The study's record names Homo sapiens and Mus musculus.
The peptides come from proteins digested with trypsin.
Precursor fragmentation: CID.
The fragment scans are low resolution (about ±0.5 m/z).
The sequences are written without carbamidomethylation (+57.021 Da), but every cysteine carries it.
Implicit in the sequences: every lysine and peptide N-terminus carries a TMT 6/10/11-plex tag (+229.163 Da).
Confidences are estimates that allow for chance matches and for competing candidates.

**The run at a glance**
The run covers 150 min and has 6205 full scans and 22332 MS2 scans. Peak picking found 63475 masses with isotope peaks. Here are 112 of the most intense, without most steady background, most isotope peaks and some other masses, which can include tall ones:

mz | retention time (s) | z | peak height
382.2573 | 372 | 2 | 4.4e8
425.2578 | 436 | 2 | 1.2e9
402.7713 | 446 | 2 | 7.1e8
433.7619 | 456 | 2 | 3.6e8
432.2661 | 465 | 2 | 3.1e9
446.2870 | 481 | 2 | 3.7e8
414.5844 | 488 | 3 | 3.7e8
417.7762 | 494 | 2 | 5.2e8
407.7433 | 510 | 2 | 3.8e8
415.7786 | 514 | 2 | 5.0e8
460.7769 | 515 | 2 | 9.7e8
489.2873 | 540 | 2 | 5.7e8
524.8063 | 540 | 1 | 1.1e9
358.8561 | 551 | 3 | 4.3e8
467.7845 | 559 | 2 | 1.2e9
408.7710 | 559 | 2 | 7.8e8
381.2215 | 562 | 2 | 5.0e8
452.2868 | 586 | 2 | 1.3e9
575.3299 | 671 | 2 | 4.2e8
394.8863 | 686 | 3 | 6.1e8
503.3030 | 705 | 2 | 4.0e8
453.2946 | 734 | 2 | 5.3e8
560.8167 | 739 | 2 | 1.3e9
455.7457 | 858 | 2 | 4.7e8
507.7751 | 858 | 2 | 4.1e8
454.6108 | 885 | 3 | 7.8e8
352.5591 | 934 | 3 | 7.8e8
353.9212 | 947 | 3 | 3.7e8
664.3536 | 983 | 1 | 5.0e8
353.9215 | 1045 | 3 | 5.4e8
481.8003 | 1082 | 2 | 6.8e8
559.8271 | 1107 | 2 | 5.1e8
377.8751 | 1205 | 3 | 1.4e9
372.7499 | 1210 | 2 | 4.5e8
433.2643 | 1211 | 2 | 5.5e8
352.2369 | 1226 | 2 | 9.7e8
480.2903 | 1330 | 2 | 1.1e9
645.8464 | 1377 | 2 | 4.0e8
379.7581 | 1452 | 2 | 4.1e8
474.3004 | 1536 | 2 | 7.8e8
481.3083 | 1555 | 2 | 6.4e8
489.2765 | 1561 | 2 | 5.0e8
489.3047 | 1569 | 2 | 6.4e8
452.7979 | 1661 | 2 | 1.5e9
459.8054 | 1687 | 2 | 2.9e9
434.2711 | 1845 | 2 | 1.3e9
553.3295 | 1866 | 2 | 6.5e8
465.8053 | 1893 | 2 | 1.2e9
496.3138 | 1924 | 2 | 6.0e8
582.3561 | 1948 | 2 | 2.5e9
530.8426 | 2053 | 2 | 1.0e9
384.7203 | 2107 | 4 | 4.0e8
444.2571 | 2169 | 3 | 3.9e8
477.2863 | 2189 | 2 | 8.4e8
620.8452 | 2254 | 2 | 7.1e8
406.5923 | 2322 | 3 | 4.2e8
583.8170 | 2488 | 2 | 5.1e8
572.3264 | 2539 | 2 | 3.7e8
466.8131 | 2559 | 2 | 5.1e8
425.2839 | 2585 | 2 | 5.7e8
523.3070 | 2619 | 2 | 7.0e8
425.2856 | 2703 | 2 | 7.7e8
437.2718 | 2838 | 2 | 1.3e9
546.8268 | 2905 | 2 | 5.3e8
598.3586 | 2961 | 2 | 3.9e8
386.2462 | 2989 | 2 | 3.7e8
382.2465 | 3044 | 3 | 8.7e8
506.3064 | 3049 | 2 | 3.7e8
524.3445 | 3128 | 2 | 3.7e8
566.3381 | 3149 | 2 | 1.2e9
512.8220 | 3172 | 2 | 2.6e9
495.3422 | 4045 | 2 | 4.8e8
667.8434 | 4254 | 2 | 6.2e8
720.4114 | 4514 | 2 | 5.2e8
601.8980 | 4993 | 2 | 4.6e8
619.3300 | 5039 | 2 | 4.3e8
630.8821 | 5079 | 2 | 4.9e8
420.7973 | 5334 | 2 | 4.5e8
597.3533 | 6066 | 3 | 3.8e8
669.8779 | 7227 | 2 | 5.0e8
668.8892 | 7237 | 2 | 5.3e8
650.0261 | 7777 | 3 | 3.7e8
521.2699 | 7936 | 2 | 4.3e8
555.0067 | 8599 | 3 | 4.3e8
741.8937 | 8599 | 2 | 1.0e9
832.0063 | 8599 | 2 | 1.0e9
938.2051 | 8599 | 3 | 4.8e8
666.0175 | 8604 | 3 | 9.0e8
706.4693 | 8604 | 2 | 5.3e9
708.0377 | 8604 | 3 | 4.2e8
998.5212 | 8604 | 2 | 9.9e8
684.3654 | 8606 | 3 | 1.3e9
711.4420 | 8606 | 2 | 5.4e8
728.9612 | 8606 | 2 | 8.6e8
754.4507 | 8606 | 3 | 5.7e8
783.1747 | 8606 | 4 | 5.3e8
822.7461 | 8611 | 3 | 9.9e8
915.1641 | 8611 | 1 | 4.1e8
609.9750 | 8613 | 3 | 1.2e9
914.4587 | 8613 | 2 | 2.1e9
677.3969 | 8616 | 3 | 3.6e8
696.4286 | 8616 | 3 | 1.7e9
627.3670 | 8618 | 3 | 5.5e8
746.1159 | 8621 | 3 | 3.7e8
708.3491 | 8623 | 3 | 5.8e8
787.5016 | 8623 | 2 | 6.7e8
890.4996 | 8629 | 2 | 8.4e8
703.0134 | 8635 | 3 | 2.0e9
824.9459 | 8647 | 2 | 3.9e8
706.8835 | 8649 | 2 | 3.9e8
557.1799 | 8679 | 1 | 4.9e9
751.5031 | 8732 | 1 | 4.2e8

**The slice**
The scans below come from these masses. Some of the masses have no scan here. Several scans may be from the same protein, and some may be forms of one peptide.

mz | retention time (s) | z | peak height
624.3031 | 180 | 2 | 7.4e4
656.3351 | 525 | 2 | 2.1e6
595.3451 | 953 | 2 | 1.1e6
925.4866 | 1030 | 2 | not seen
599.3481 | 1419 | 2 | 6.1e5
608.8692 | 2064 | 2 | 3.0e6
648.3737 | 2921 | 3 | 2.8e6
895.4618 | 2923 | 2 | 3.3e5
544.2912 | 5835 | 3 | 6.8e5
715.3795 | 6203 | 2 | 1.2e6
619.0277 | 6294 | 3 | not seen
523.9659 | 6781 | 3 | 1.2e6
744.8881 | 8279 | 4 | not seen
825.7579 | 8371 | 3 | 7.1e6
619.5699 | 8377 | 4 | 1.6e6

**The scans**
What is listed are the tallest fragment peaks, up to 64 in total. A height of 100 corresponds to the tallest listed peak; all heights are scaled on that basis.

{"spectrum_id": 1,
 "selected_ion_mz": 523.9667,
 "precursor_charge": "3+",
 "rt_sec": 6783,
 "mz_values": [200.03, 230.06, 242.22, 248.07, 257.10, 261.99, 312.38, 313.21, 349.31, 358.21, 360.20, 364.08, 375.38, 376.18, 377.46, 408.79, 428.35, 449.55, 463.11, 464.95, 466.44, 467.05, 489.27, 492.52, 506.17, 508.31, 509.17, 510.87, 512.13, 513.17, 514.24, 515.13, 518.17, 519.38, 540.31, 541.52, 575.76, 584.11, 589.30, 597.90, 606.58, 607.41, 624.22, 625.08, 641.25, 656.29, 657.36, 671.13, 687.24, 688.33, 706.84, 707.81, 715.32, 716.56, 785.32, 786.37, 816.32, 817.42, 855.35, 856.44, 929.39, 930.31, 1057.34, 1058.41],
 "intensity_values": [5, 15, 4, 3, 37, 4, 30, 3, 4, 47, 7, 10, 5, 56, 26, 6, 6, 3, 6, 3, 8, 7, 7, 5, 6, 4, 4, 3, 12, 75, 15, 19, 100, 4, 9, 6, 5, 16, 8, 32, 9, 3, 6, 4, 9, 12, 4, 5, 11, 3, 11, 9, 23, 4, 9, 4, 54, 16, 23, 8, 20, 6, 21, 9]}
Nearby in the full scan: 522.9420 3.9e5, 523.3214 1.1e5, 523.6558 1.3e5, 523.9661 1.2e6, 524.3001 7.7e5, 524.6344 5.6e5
Putative peptide: YFFELQHK
Probability: 99%
Close rivals: -
Protein: Microtubule-associated serine/threonine-protein kinase 4 (Mast4, Q811L6)
Peaks accounted for: 376.18: y1 +K | 513.17: y2 +H | 257.10: y2^2 | 641.25: y3 +Q | 377.46: y4^2 +L | 540.31: b2 +YF | 687.24: b3 +F | 816.32: b4 +E | 408.79: b4^2 | 929.39: b5 +L | 1057.34: b6 +Q | 597.90: b7^2 +H | 358.21: y1-H2O | 624.22: y3-NH3 | 512.13: a2 | 518.17: precursor-H2O^3 | 514.24: y2 iso1 | 688.33: b3 iso1 | 817.42: b4 iso1 | 930.31: b5 iso1 | 1058.41: b6 iso1

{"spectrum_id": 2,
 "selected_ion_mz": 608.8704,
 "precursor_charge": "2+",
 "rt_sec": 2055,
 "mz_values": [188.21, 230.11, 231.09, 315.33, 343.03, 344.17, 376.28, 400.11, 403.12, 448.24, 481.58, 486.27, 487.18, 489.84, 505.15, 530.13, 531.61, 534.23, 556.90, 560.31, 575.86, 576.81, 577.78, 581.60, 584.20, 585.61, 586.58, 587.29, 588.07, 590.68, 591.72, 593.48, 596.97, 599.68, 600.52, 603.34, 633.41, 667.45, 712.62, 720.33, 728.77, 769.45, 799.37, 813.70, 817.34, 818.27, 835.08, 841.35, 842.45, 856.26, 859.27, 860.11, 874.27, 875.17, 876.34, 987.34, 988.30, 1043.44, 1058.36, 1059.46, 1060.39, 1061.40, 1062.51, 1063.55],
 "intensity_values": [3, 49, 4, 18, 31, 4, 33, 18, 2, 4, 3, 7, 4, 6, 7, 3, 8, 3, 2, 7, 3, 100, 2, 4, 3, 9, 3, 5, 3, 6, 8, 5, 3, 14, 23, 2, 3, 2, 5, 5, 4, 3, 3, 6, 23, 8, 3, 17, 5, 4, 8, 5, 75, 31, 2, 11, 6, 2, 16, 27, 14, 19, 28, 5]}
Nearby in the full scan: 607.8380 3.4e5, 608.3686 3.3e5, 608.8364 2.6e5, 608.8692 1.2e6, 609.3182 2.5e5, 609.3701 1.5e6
Putative peptide: IGPSQEK
Probability: 99%
Close rivals: -
Protein: Bridge-like lipid transfer protein family member 1 (Bltp1, A2AAE1)
Peaks accounted for: 376.28: y1 +K | 505.15: y2 +E | 633.41: y3 +Q | 720.33: y4 +S | 817.34: y5 +P | 874.27: y6 +G | 343.03: b1 +I | 400.11: b2 +G | 584.20: b4 +PS | 841.35: b6 +QE | 799.37: y5-H2O | 856.26: y6-H2O | 315.33: a1 | 599.68: precursor-H2O^2 | 818.27: y5 iso1 | 842.45: b6 iso1 | 875.17: y6 iso1

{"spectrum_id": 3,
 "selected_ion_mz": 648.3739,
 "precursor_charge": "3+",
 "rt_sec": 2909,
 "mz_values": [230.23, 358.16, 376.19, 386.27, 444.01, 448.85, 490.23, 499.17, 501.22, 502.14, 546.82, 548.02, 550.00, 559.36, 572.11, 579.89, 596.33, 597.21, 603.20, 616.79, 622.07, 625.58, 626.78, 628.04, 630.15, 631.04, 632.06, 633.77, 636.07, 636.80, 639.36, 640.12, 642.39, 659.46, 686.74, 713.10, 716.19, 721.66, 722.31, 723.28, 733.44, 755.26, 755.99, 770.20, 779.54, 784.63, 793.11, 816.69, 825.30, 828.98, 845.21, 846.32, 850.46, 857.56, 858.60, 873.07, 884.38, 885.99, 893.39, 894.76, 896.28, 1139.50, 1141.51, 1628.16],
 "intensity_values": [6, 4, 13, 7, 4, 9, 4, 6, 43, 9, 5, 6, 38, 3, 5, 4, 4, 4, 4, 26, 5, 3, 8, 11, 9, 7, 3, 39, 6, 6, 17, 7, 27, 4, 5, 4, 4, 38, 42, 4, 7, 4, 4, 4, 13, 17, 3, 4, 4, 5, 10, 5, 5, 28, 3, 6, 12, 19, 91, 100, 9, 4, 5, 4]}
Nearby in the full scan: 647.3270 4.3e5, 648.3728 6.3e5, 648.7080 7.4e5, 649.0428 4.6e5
Putative peptide: GVDASGETTYKK
Probability: 99%
Close rivals: -
Protein: Phosphatidylinositol 4-phosphate 5-kinase type-1 gamma (Pip5k1c, O70161)
Peaks accounted for: 376.19: y1 +K | 733.44: y2 +K | 896.28: y3 +Y | 448.85: y3^2 | 550.00: y5^2 +TT | 722.31: y9^2 | 779.54: y10^2 +D | 828.98: y11^2 +V | 386.27: b2 +GV | 501.22: b3 +D | 572.11: b4 +A | 659.46: b5 +S | 716.19: b6 +G | 845.21: b7 +E | 784.63: b11^2 | 633.77: y7-H2O^2 | 642.39: precursor-H2O^3 | 502.14: b3 iso1 | 846.32: b7 iso1

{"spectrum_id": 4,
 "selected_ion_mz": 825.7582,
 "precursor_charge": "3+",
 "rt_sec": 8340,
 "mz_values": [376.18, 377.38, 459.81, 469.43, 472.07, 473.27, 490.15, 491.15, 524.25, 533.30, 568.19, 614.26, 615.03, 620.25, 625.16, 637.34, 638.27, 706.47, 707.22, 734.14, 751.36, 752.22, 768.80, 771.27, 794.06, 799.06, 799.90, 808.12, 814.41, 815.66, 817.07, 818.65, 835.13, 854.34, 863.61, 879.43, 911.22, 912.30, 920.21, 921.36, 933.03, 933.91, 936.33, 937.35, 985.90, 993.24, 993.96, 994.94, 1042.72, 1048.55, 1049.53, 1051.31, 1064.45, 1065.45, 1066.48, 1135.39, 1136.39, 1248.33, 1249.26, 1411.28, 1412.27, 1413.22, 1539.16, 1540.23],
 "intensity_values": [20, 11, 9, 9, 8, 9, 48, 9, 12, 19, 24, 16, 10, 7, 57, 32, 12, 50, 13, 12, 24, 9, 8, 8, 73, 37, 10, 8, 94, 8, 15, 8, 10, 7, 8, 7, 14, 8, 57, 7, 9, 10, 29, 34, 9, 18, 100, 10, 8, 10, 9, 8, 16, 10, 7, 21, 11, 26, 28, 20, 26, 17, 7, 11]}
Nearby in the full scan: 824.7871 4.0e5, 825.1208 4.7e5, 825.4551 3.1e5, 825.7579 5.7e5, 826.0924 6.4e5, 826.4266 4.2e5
Putative peptide: LETFDANDLYQGQNFNK
Probability: 99%
Close rivals: -
Protein: Rho guanine nucleotide exchange factor 7 (Arhgef7, Q9ES28)
Peaks accounted for: 376.18: y1 +K | 490.15: y2 +N | 637.34: y3 +F | 751.36: y4 +N | 879.43: y5 +Q | 936.33: y6 +G | 1064.45: y7 +Q | 614.26: y8^2 +Y | 472.07: b2 +LE | 1135.39: b8 | 568.19: b8^2 | 625.16: b9^2 +L | 706.47: b10^2 +Y | 799.06: b12^2 +QG | 920.21: b14^2 +QN | 620.25: y3-NH3 | 993.24: b15^2 or y15-H2O^2 | 491.15: y2 iso1 | 638.27: y3 iso1 | 752.22: y4 iso1 | 1065.45: y7 iso1 | 1136.39: b8 iso1

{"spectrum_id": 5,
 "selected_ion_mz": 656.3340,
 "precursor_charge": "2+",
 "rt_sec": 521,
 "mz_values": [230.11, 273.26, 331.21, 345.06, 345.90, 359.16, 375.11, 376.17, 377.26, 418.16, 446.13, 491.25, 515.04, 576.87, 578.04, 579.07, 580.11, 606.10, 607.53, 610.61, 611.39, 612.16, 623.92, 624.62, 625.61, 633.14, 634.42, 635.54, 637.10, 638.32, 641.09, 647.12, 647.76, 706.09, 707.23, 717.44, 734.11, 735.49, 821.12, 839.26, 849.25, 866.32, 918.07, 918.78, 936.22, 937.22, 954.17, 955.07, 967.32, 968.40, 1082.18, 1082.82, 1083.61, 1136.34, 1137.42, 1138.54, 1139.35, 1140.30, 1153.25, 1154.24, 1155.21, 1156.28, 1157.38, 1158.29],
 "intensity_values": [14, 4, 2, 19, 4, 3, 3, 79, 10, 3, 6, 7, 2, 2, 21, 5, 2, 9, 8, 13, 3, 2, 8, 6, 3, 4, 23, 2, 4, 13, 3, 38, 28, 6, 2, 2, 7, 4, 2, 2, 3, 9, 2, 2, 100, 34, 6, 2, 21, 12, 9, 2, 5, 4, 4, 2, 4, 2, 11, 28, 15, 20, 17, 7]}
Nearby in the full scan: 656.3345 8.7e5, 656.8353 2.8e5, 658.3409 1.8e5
Putative peptide: DTCQSDK
Probability: 90%
Close rivals: -
Protein: Serine/threonine-protein kinase LMTK2 (Lmtk2, Q3TYD6)
Peaks accounted for: 376.17: y1 +K | 491.25: y2 +D | 866.32: y5 +CQS | 967.32: y6 +T | 345.06: b1 +D | 446.13: b2 +T | 606.10: b3 +C | 734.11: b4 +Q | 821.12: b5 +S | 936.22: b6 +D | 359.16: y1-NH3 | 849.25: y5-NH3 | 418.16: a2 | 578.04: a3 | 647.12: precursor-H2O^2 | 377.26: y1 iso1 | 937.22: b6 iso1 | 968.40: y6 iso1

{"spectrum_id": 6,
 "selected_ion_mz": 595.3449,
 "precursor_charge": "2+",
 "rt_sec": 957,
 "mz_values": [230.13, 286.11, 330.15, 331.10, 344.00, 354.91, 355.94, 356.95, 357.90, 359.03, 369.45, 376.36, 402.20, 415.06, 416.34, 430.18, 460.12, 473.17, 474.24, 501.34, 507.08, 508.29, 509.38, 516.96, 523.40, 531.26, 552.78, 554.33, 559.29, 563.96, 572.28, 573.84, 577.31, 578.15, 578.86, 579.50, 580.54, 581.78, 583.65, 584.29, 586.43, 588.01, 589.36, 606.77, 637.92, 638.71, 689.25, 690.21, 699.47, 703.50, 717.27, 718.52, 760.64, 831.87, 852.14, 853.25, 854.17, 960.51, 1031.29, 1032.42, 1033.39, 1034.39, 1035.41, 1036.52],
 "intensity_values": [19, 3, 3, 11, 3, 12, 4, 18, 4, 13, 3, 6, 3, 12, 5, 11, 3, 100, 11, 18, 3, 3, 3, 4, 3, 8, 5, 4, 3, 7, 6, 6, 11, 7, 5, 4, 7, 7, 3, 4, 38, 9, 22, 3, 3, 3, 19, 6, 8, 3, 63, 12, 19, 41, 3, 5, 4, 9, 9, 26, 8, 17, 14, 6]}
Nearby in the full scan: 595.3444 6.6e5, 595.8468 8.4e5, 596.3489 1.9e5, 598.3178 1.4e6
Putative peptide: EAASEPK
Probability: 98%
Close rivals: -
Protein: Msx2-interacting protein (Spen, Q62504)
Peaks accounted for: 376.36: y1 +K | 689.25: y4 +SEP | 416.34: y6^2 +AA | 359.03: b1 +E | 430.18: b2 +A | 501.34: b3 +A | 588.01: b4 +S | 717.27: b5 +E | 584.29: y3-H2O | 331.10: a1 | 402.20: a2 | 473.17: y2 or a3 | 586.43: precursor-H2O^2 | 690.21: y4 iso1

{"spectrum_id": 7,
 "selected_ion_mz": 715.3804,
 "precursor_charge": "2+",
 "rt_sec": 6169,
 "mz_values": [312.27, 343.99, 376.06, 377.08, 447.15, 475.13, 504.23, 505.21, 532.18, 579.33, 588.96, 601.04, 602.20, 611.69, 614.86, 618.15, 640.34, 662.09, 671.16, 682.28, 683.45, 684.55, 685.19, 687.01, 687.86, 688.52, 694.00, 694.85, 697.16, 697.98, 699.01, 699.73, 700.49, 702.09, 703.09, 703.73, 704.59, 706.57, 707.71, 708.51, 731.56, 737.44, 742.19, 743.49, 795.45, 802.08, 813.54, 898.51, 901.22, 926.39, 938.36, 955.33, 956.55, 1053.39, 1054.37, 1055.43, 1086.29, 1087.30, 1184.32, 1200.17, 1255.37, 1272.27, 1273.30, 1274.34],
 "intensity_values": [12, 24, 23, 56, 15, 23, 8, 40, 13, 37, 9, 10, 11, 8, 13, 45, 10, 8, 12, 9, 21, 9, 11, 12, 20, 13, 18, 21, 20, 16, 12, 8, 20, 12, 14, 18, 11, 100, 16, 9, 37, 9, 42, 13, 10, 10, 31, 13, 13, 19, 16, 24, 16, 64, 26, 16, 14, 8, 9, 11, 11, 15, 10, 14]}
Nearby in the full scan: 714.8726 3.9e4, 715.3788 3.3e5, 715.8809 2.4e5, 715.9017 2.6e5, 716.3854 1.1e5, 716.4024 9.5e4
Putative peptide: NMGPLPVDMAR
Probability: 99%
Close rivals: -
Protein: Microtubule-associated serine/threonine-protein kinase 4 (Mast4, Q811L6) (or a close relative)
Peaks accounted for: 377.08: y3 +MAR | 955.33: y9 | 1086.29: y10 +M | 343.99: b1 +N | 475.13: b2 +M | 532.18: b3 +G | 742.19: b5 +PL | 938.36: b7 +PV | 1053.39: b8 +D | 1184.32: b9 +M | 1255.37: b10 +A | 671.16: y6-NH3 | 447.15: a2 | 706.57: precursor-H2O^2 | 1054.37: b8 iso1 | 1087.30: y10 iso1

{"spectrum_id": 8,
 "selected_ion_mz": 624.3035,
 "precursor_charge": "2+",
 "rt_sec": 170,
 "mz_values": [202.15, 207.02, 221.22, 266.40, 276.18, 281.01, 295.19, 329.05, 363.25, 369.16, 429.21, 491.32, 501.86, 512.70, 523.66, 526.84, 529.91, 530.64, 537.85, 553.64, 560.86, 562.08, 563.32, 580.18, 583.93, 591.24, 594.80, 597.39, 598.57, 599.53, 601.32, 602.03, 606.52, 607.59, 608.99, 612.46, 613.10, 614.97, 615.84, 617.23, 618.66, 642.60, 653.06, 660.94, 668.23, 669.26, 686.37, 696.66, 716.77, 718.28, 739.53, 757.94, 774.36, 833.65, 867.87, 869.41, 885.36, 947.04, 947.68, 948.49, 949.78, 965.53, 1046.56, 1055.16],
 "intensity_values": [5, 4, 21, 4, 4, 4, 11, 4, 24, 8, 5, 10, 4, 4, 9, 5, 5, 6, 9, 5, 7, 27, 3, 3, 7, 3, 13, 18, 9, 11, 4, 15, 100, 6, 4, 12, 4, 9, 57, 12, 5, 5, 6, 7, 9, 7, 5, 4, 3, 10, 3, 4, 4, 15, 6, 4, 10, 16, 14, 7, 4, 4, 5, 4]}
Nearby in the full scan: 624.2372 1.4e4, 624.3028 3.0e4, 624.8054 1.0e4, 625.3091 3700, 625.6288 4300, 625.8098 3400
Putative peptide: not identified

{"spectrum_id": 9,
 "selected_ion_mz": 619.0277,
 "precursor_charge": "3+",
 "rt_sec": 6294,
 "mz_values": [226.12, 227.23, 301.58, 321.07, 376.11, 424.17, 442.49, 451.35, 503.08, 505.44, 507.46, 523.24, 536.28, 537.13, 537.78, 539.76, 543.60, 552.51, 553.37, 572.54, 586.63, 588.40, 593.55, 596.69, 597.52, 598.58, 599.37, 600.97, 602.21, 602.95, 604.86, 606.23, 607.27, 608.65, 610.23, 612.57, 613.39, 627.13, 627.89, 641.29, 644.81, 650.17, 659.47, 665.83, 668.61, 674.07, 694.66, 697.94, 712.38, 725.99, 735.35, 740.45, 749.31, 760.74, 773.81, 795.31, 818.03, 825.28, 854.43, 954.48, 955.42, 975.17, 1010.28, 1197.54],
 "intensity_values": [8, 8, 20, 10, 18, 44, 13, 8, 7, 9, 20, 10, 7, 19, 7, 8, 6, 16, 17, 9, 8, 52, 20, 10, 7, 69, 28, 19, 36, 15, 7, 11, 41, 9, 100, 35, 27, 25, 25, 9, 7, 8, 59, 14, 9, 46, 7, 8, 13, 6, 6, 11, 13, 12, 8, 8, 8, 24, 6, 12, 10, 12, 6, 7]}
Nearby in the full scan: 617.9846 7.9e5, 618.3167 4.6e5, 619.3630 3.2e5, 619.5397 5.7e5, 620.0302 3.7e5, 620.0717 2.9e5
Putative peptide: QLQLLENQGPEK
Probability: 99%
Close rivals: -
Protein: Msx2-interacting protein (Spen, Q62504)
Peaks accounted for: 376.11: y1 +K | 602.21: y3 +PE | 301.58: y3^2 | 659.47: y4 +G | 451.35: y6^2 +NQ | 572.54: y8^2 +LE | 749.31: y11^2 +LQL | 712.38: b4 | 825.28: b5 +L | 954.48: b6 +E | 598.58: b8^2 +NQ | 627.13: b9^2 +G | 641.29: y4-H2O | 740.45: b11^2 or y11-H2O^2 | 955.42: b6 iso1

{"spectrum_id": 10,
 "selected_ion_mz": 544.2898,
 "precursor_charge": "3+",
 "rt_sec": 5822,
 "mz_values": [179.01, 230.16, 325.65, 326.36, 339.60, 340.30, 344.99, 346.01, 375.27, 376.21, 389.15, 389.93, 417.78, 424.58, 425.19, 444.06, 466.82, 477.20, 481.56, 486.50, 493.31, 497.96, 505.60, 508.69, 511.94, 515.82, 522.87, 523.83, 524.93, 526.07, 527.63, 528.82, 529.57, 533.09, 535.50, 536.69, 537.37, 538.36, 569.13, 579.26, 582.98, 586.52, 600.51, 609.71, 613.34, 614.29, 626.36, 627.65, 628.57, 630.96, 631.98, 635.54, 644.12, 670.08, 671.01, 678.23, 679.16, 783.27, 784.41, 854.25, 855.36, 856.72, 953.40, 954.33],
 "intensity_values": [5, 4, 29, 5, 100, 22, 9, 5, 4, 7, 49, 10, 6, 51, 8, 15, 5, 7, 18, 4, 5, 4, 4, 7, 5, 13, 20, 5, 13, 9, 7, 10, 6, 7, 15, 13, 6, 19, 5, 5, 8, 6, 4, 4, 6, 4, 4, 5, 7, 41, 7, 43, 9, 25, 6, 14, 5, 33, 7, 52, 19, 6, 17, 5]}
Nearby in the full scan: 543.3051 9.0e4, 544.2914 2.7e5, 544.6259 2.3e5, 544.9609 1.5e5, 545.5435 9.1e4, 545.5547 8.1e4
Putative peptide: DVPHVALSCTFR
Probability: 98%
Close rivals: -
Protein: Chloride channel protein 2 (Clcn2, Q9R0A1)
Peaks accounted for: 582.98: y4 | 670.08: y5 +S | 783.27: y6 +L | 854.25: y7 +A | 953.40: y8 +V | 477.20: y8^2 | 644.12: y11^2 +VPH | 344.99: b1 +D | 444.06: b2 +V | 678.23: b4 +PH | 339.60: b4^2 | 389.15: b5^2 +V | 424.58: b6^2 +A | 481.56: b7^2 +L | 524.93: b8^2 +S | 515.82: b8-H2O^2 | 538.36: precursor-H2O^3 | 671.01: y5 iso1 | 679.16: b4 iso1 | 784.41: y6 iso1 | 855.36: y7 iso1 | 954.33: y8 iso1

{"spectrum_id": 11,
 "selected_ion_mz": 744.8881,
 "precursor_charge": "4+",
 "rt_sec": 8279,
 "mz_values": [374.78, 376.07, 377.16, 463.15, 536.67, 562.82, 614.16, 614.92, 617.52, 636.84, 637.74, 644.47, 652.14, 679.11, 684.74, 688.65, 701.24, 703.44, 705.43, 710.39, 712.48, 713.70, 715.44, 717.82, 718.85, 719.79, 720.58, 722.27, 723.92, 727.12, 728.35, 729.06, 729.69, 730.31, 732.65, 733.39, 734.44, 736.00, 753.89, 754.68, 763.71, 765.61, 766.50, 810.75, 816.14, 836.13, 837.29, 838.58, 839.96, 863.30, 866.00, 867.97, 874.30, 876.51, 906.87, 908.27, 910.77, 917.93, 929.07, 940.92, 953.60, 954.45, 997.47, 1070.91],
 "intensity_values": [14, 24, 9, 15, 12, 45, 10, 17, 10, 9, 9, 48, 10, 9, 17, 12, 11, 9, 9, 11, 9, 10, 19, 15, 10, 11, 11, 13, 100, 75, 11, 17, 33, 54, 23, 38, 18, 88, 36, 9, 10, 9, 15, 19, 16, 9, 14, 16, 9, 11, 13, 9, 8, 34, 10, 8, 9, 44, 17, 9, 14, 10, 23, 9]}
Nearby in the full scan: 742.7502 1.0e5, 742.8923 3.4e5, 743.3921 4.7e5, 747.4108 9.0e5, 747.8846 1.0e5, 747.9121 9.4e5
Putative peptide: PLGPTAAFSASQIPSEREDVQYDLR
Probability: 90%
Close rivals: -
Protein: Phosphatidylinositol 4-phosphate 5-kinase type-1 gamma (Pip5k1c, O70161)
Peaks accounted for: 908.27: y7 | 753.89: y12^2 | 810.75: y13^2 +I | 917.93: y15^2 +SQ | 953.60: y16^2 +A | 766.50: b6 | 736.00: b13^2 | 727.12: b13-H2O^2

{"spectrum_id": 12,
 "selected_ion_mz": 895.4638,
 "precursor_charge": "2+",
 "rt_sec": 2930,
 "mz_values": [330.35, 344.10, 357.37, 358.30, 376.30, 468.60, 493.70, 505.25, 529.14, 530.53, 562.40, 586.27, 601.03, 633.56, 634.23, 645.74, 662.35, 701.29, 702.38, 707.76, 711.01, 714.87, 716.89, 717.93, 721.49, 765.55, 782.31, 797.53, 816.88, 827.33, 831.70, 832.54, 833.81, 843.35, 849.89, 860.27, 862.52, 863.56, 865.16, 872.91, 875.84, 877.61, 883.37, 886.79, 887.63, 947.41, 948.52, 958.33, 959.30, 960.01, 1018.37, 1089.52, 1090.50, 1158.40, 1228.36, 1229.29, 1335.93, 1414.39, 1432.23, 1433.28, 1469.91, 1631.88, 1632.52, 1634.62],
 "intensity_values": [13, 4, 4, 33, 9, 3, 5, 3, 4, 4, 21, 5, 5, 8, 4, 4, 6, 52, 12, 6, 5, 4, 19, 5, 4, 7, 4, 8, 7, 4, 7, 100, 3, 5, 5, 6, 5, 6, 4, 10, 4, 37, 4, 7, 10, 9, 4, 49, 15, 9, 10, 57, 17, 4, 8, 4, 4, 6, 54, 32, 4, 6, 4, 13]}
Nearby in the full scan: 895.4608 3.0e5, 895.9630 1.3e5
Putative peptide: QPMN(deam)AADGAAAGEK
Probability: 99%
Close rivals: -
Protein: Amino acid transporter heavy chain SLC3A2 (Slc3a2, P10852)
Peaks accounted for: 376.30: y1 +K | 505.25: y2 +E | 562.40: y3 +G | 633.56: y4 +A | 832.54: y7 +GAA | 947.41: y8 +D | 1018.37: y9 +A | 1089.52: y10 +A | 716.89: y13^2 +PMN(deam) | 586.27: b3 +QPM | 701.29: b4 +N(deam) | 843.35: b6 +AA | 958.33: b7 +D | 1228.36: b11 | 330.35: a1 | 358.30: b1 or y1-H2O | 702.38: b4 iso1 | 948.52: y8 iso1 | 959.30: b7 iso1 | 1090.50: y10 iso1 | 1229.29: b11 iso1

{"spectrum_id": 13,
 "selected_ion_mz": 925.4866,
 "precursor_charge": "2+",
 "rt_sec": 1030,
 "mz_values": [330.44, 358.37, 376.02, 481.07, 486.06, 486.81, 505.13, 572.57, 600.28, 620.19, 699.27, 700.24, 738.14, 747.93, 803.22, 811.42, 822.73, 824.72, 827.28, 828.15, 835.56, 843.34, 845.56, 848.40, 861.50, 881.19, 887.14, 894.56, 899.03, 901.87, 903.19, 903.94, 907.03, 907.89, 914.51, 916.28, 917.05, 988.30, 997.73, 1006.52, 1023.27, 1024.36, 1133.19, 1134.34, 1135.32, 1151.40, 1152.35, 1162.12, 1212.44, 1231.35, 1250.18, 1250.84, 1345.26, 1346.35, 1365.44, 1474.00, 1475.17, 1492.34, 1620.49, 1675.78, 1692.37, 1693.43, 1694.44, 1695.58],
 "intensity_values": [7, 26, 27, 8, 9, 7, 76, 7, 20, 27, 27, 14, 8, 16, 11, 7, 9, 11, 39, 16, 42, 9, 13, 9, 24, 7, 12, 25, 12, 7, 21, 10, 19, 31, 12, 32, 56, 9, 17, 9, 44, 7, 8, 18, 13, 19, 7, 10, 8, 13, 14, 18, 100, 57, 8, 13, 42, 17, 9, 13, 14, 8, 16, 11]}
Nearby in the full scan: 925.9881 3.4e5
Putative peptide: QQNVQSTSQDEK
Probability: 99%
Close rivals: -
Protein: WASH complex subunit 4 (Washc4, Q3UMB9)
Peaks accounted for: 376.02: y1 +K | 505.13: y2 +E | 620.19: y3 +D | 835.56: y5 +SQ | 1023.27: y7 +ST | 1151.40: y8 +Q | 1492.34: y11 +QNV | 486.06: b2 +QQ | 600.28: b3 +N | 699.27: b4 +V | 827.28: b5 +Q | 914.51: b6 +S | 1345.26: b10 | 1134.34: y8-NH3 | 1212.44: b9-H2O | 916.28: precursor-H2O^2 | 700.24: b4 iso1 | 828.15: b5 iso1 | 1024.36: y7 iso1 | 1135.32: y8-NH3 iso1 | 1152.35: y8 iso1 | 1346.35: b10 iso1

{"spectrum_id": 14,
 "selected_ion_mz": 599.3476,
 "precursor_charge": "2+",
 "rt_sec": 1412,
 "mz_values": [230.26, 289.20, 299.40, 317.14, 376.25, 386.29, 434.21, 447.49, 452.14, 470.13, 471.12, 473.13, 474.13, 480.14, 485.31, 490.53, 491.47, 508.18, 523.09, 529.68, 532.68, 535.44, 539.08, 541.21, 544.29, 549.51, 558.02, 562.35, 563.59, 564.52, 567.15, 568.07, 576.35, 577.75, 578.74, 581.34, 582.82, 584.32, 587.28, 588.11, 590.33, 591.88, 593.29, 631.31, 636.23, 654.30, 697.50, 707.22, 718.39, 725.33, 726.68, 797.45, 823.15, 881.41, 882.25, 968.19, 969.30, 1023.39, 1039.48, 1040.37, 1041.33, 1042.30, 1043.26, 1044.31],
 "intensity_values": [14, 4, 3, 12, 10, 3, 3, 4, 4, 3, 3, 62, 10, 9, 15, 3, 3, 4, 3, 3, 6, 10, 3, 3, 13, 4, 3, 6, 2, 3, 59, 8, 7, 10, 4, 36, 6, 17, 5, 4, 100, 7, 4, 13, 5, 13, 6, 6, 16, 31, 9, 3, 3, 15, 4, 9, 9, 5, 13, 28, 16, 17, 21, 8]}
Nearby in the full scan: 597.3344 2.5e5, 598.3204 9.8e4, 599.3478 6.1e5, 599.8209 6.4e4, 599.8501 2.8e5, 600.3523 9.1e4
Putative peptide: SYSSAPK
Probability: 99%
Close rivals: -
Protein: Protein mono-ADP-ribosyltransferase PARP8 (Parp8, Q3UD82)
Peaks accounted for: 376.25: y1 +K | 473.13: y2 +P | 544.29: y3 +A | 631.31: y4 +S | 718.39: y5 +S | 881.41: y6 +Y | 317.14: b1 +S | 480.14: b2 +Y | 567.15: b3 +S | 654.30: b4 +S | 725.33: b5 +A | 636.23: b4-H2O | 707.22: b5-H2O | 289.20: a1 | 452.14: a2 | 590.33: precursor-H2O^2 | 474.13: y2 iso1 | 568.07: b3 iso1 | 882.25: y6 iso1

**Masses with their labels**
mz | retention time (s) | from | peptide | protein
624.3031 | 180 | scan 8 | unknown | -
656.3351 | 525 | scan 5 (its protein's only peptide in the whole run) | DTCQSDK | Lmtk2 (rests on one peptide)
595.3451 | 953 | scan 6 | EAASEPK | Spen
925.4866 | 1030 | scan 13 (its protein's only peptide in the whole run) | QQNVQSTSQDEK | Washc4 (rests on one peptide)
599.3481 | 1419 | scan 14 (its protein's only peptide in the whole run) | SYSSAPK | Parp8 (rests on one peptide)
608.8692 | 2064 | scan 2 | IGPSQEK | Bltp1
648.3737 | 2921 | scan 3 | GVDASGETTYKK | Pip5k1c
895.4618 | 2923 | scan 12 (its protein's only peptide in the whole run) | QPMN(deam)AADGAAAGEK | Slc3a2 (rests on one peptide)
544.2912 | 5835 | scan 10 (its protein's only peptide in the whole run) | DVPHVALSCTFR | Clcn2 (rests on one peptide)
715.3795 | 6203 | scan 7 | NMGPLPVDMAR | Mast4 (or a close relative)
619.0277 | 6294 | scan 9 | QLQLLENQGPEK | Spen
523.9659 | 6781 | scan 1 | YFFELQHK | Mast4
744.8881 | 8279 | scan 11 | PLGPTAAFSASQIPSEREDVQYDLR | Pip5k1c
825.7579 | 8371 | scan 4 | LETFDANDLYQGQNFNK | Arhgef7
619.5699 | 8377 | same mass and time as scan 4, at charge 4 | LETFDANDLYQGQNFNK | Arhgef7

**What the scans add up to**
- Scans 1 and 7: 2 peptides of Microtubule-associated serine/threonine-protein kinase 4 (Mast4, Q811L6). These scans cover residues 436-443 and 659-669 of its 2618 residues. 1 of the peptides could also come from a close relative.
- Scans 3 and 11: 2 peptides of Phosphatidylinositol 4-phosphate 5-kinase type-1 gamma (Pip5k1c, O70161). These scans cover residues 62-73 and 467-491 of its 661 residues.
- Scans 6 and 9: 2 peptides of Msx2-interacting protein (Spen, Q62504). These scans cover residues 1130-1141 and 2048-2054 of its 3644 residues.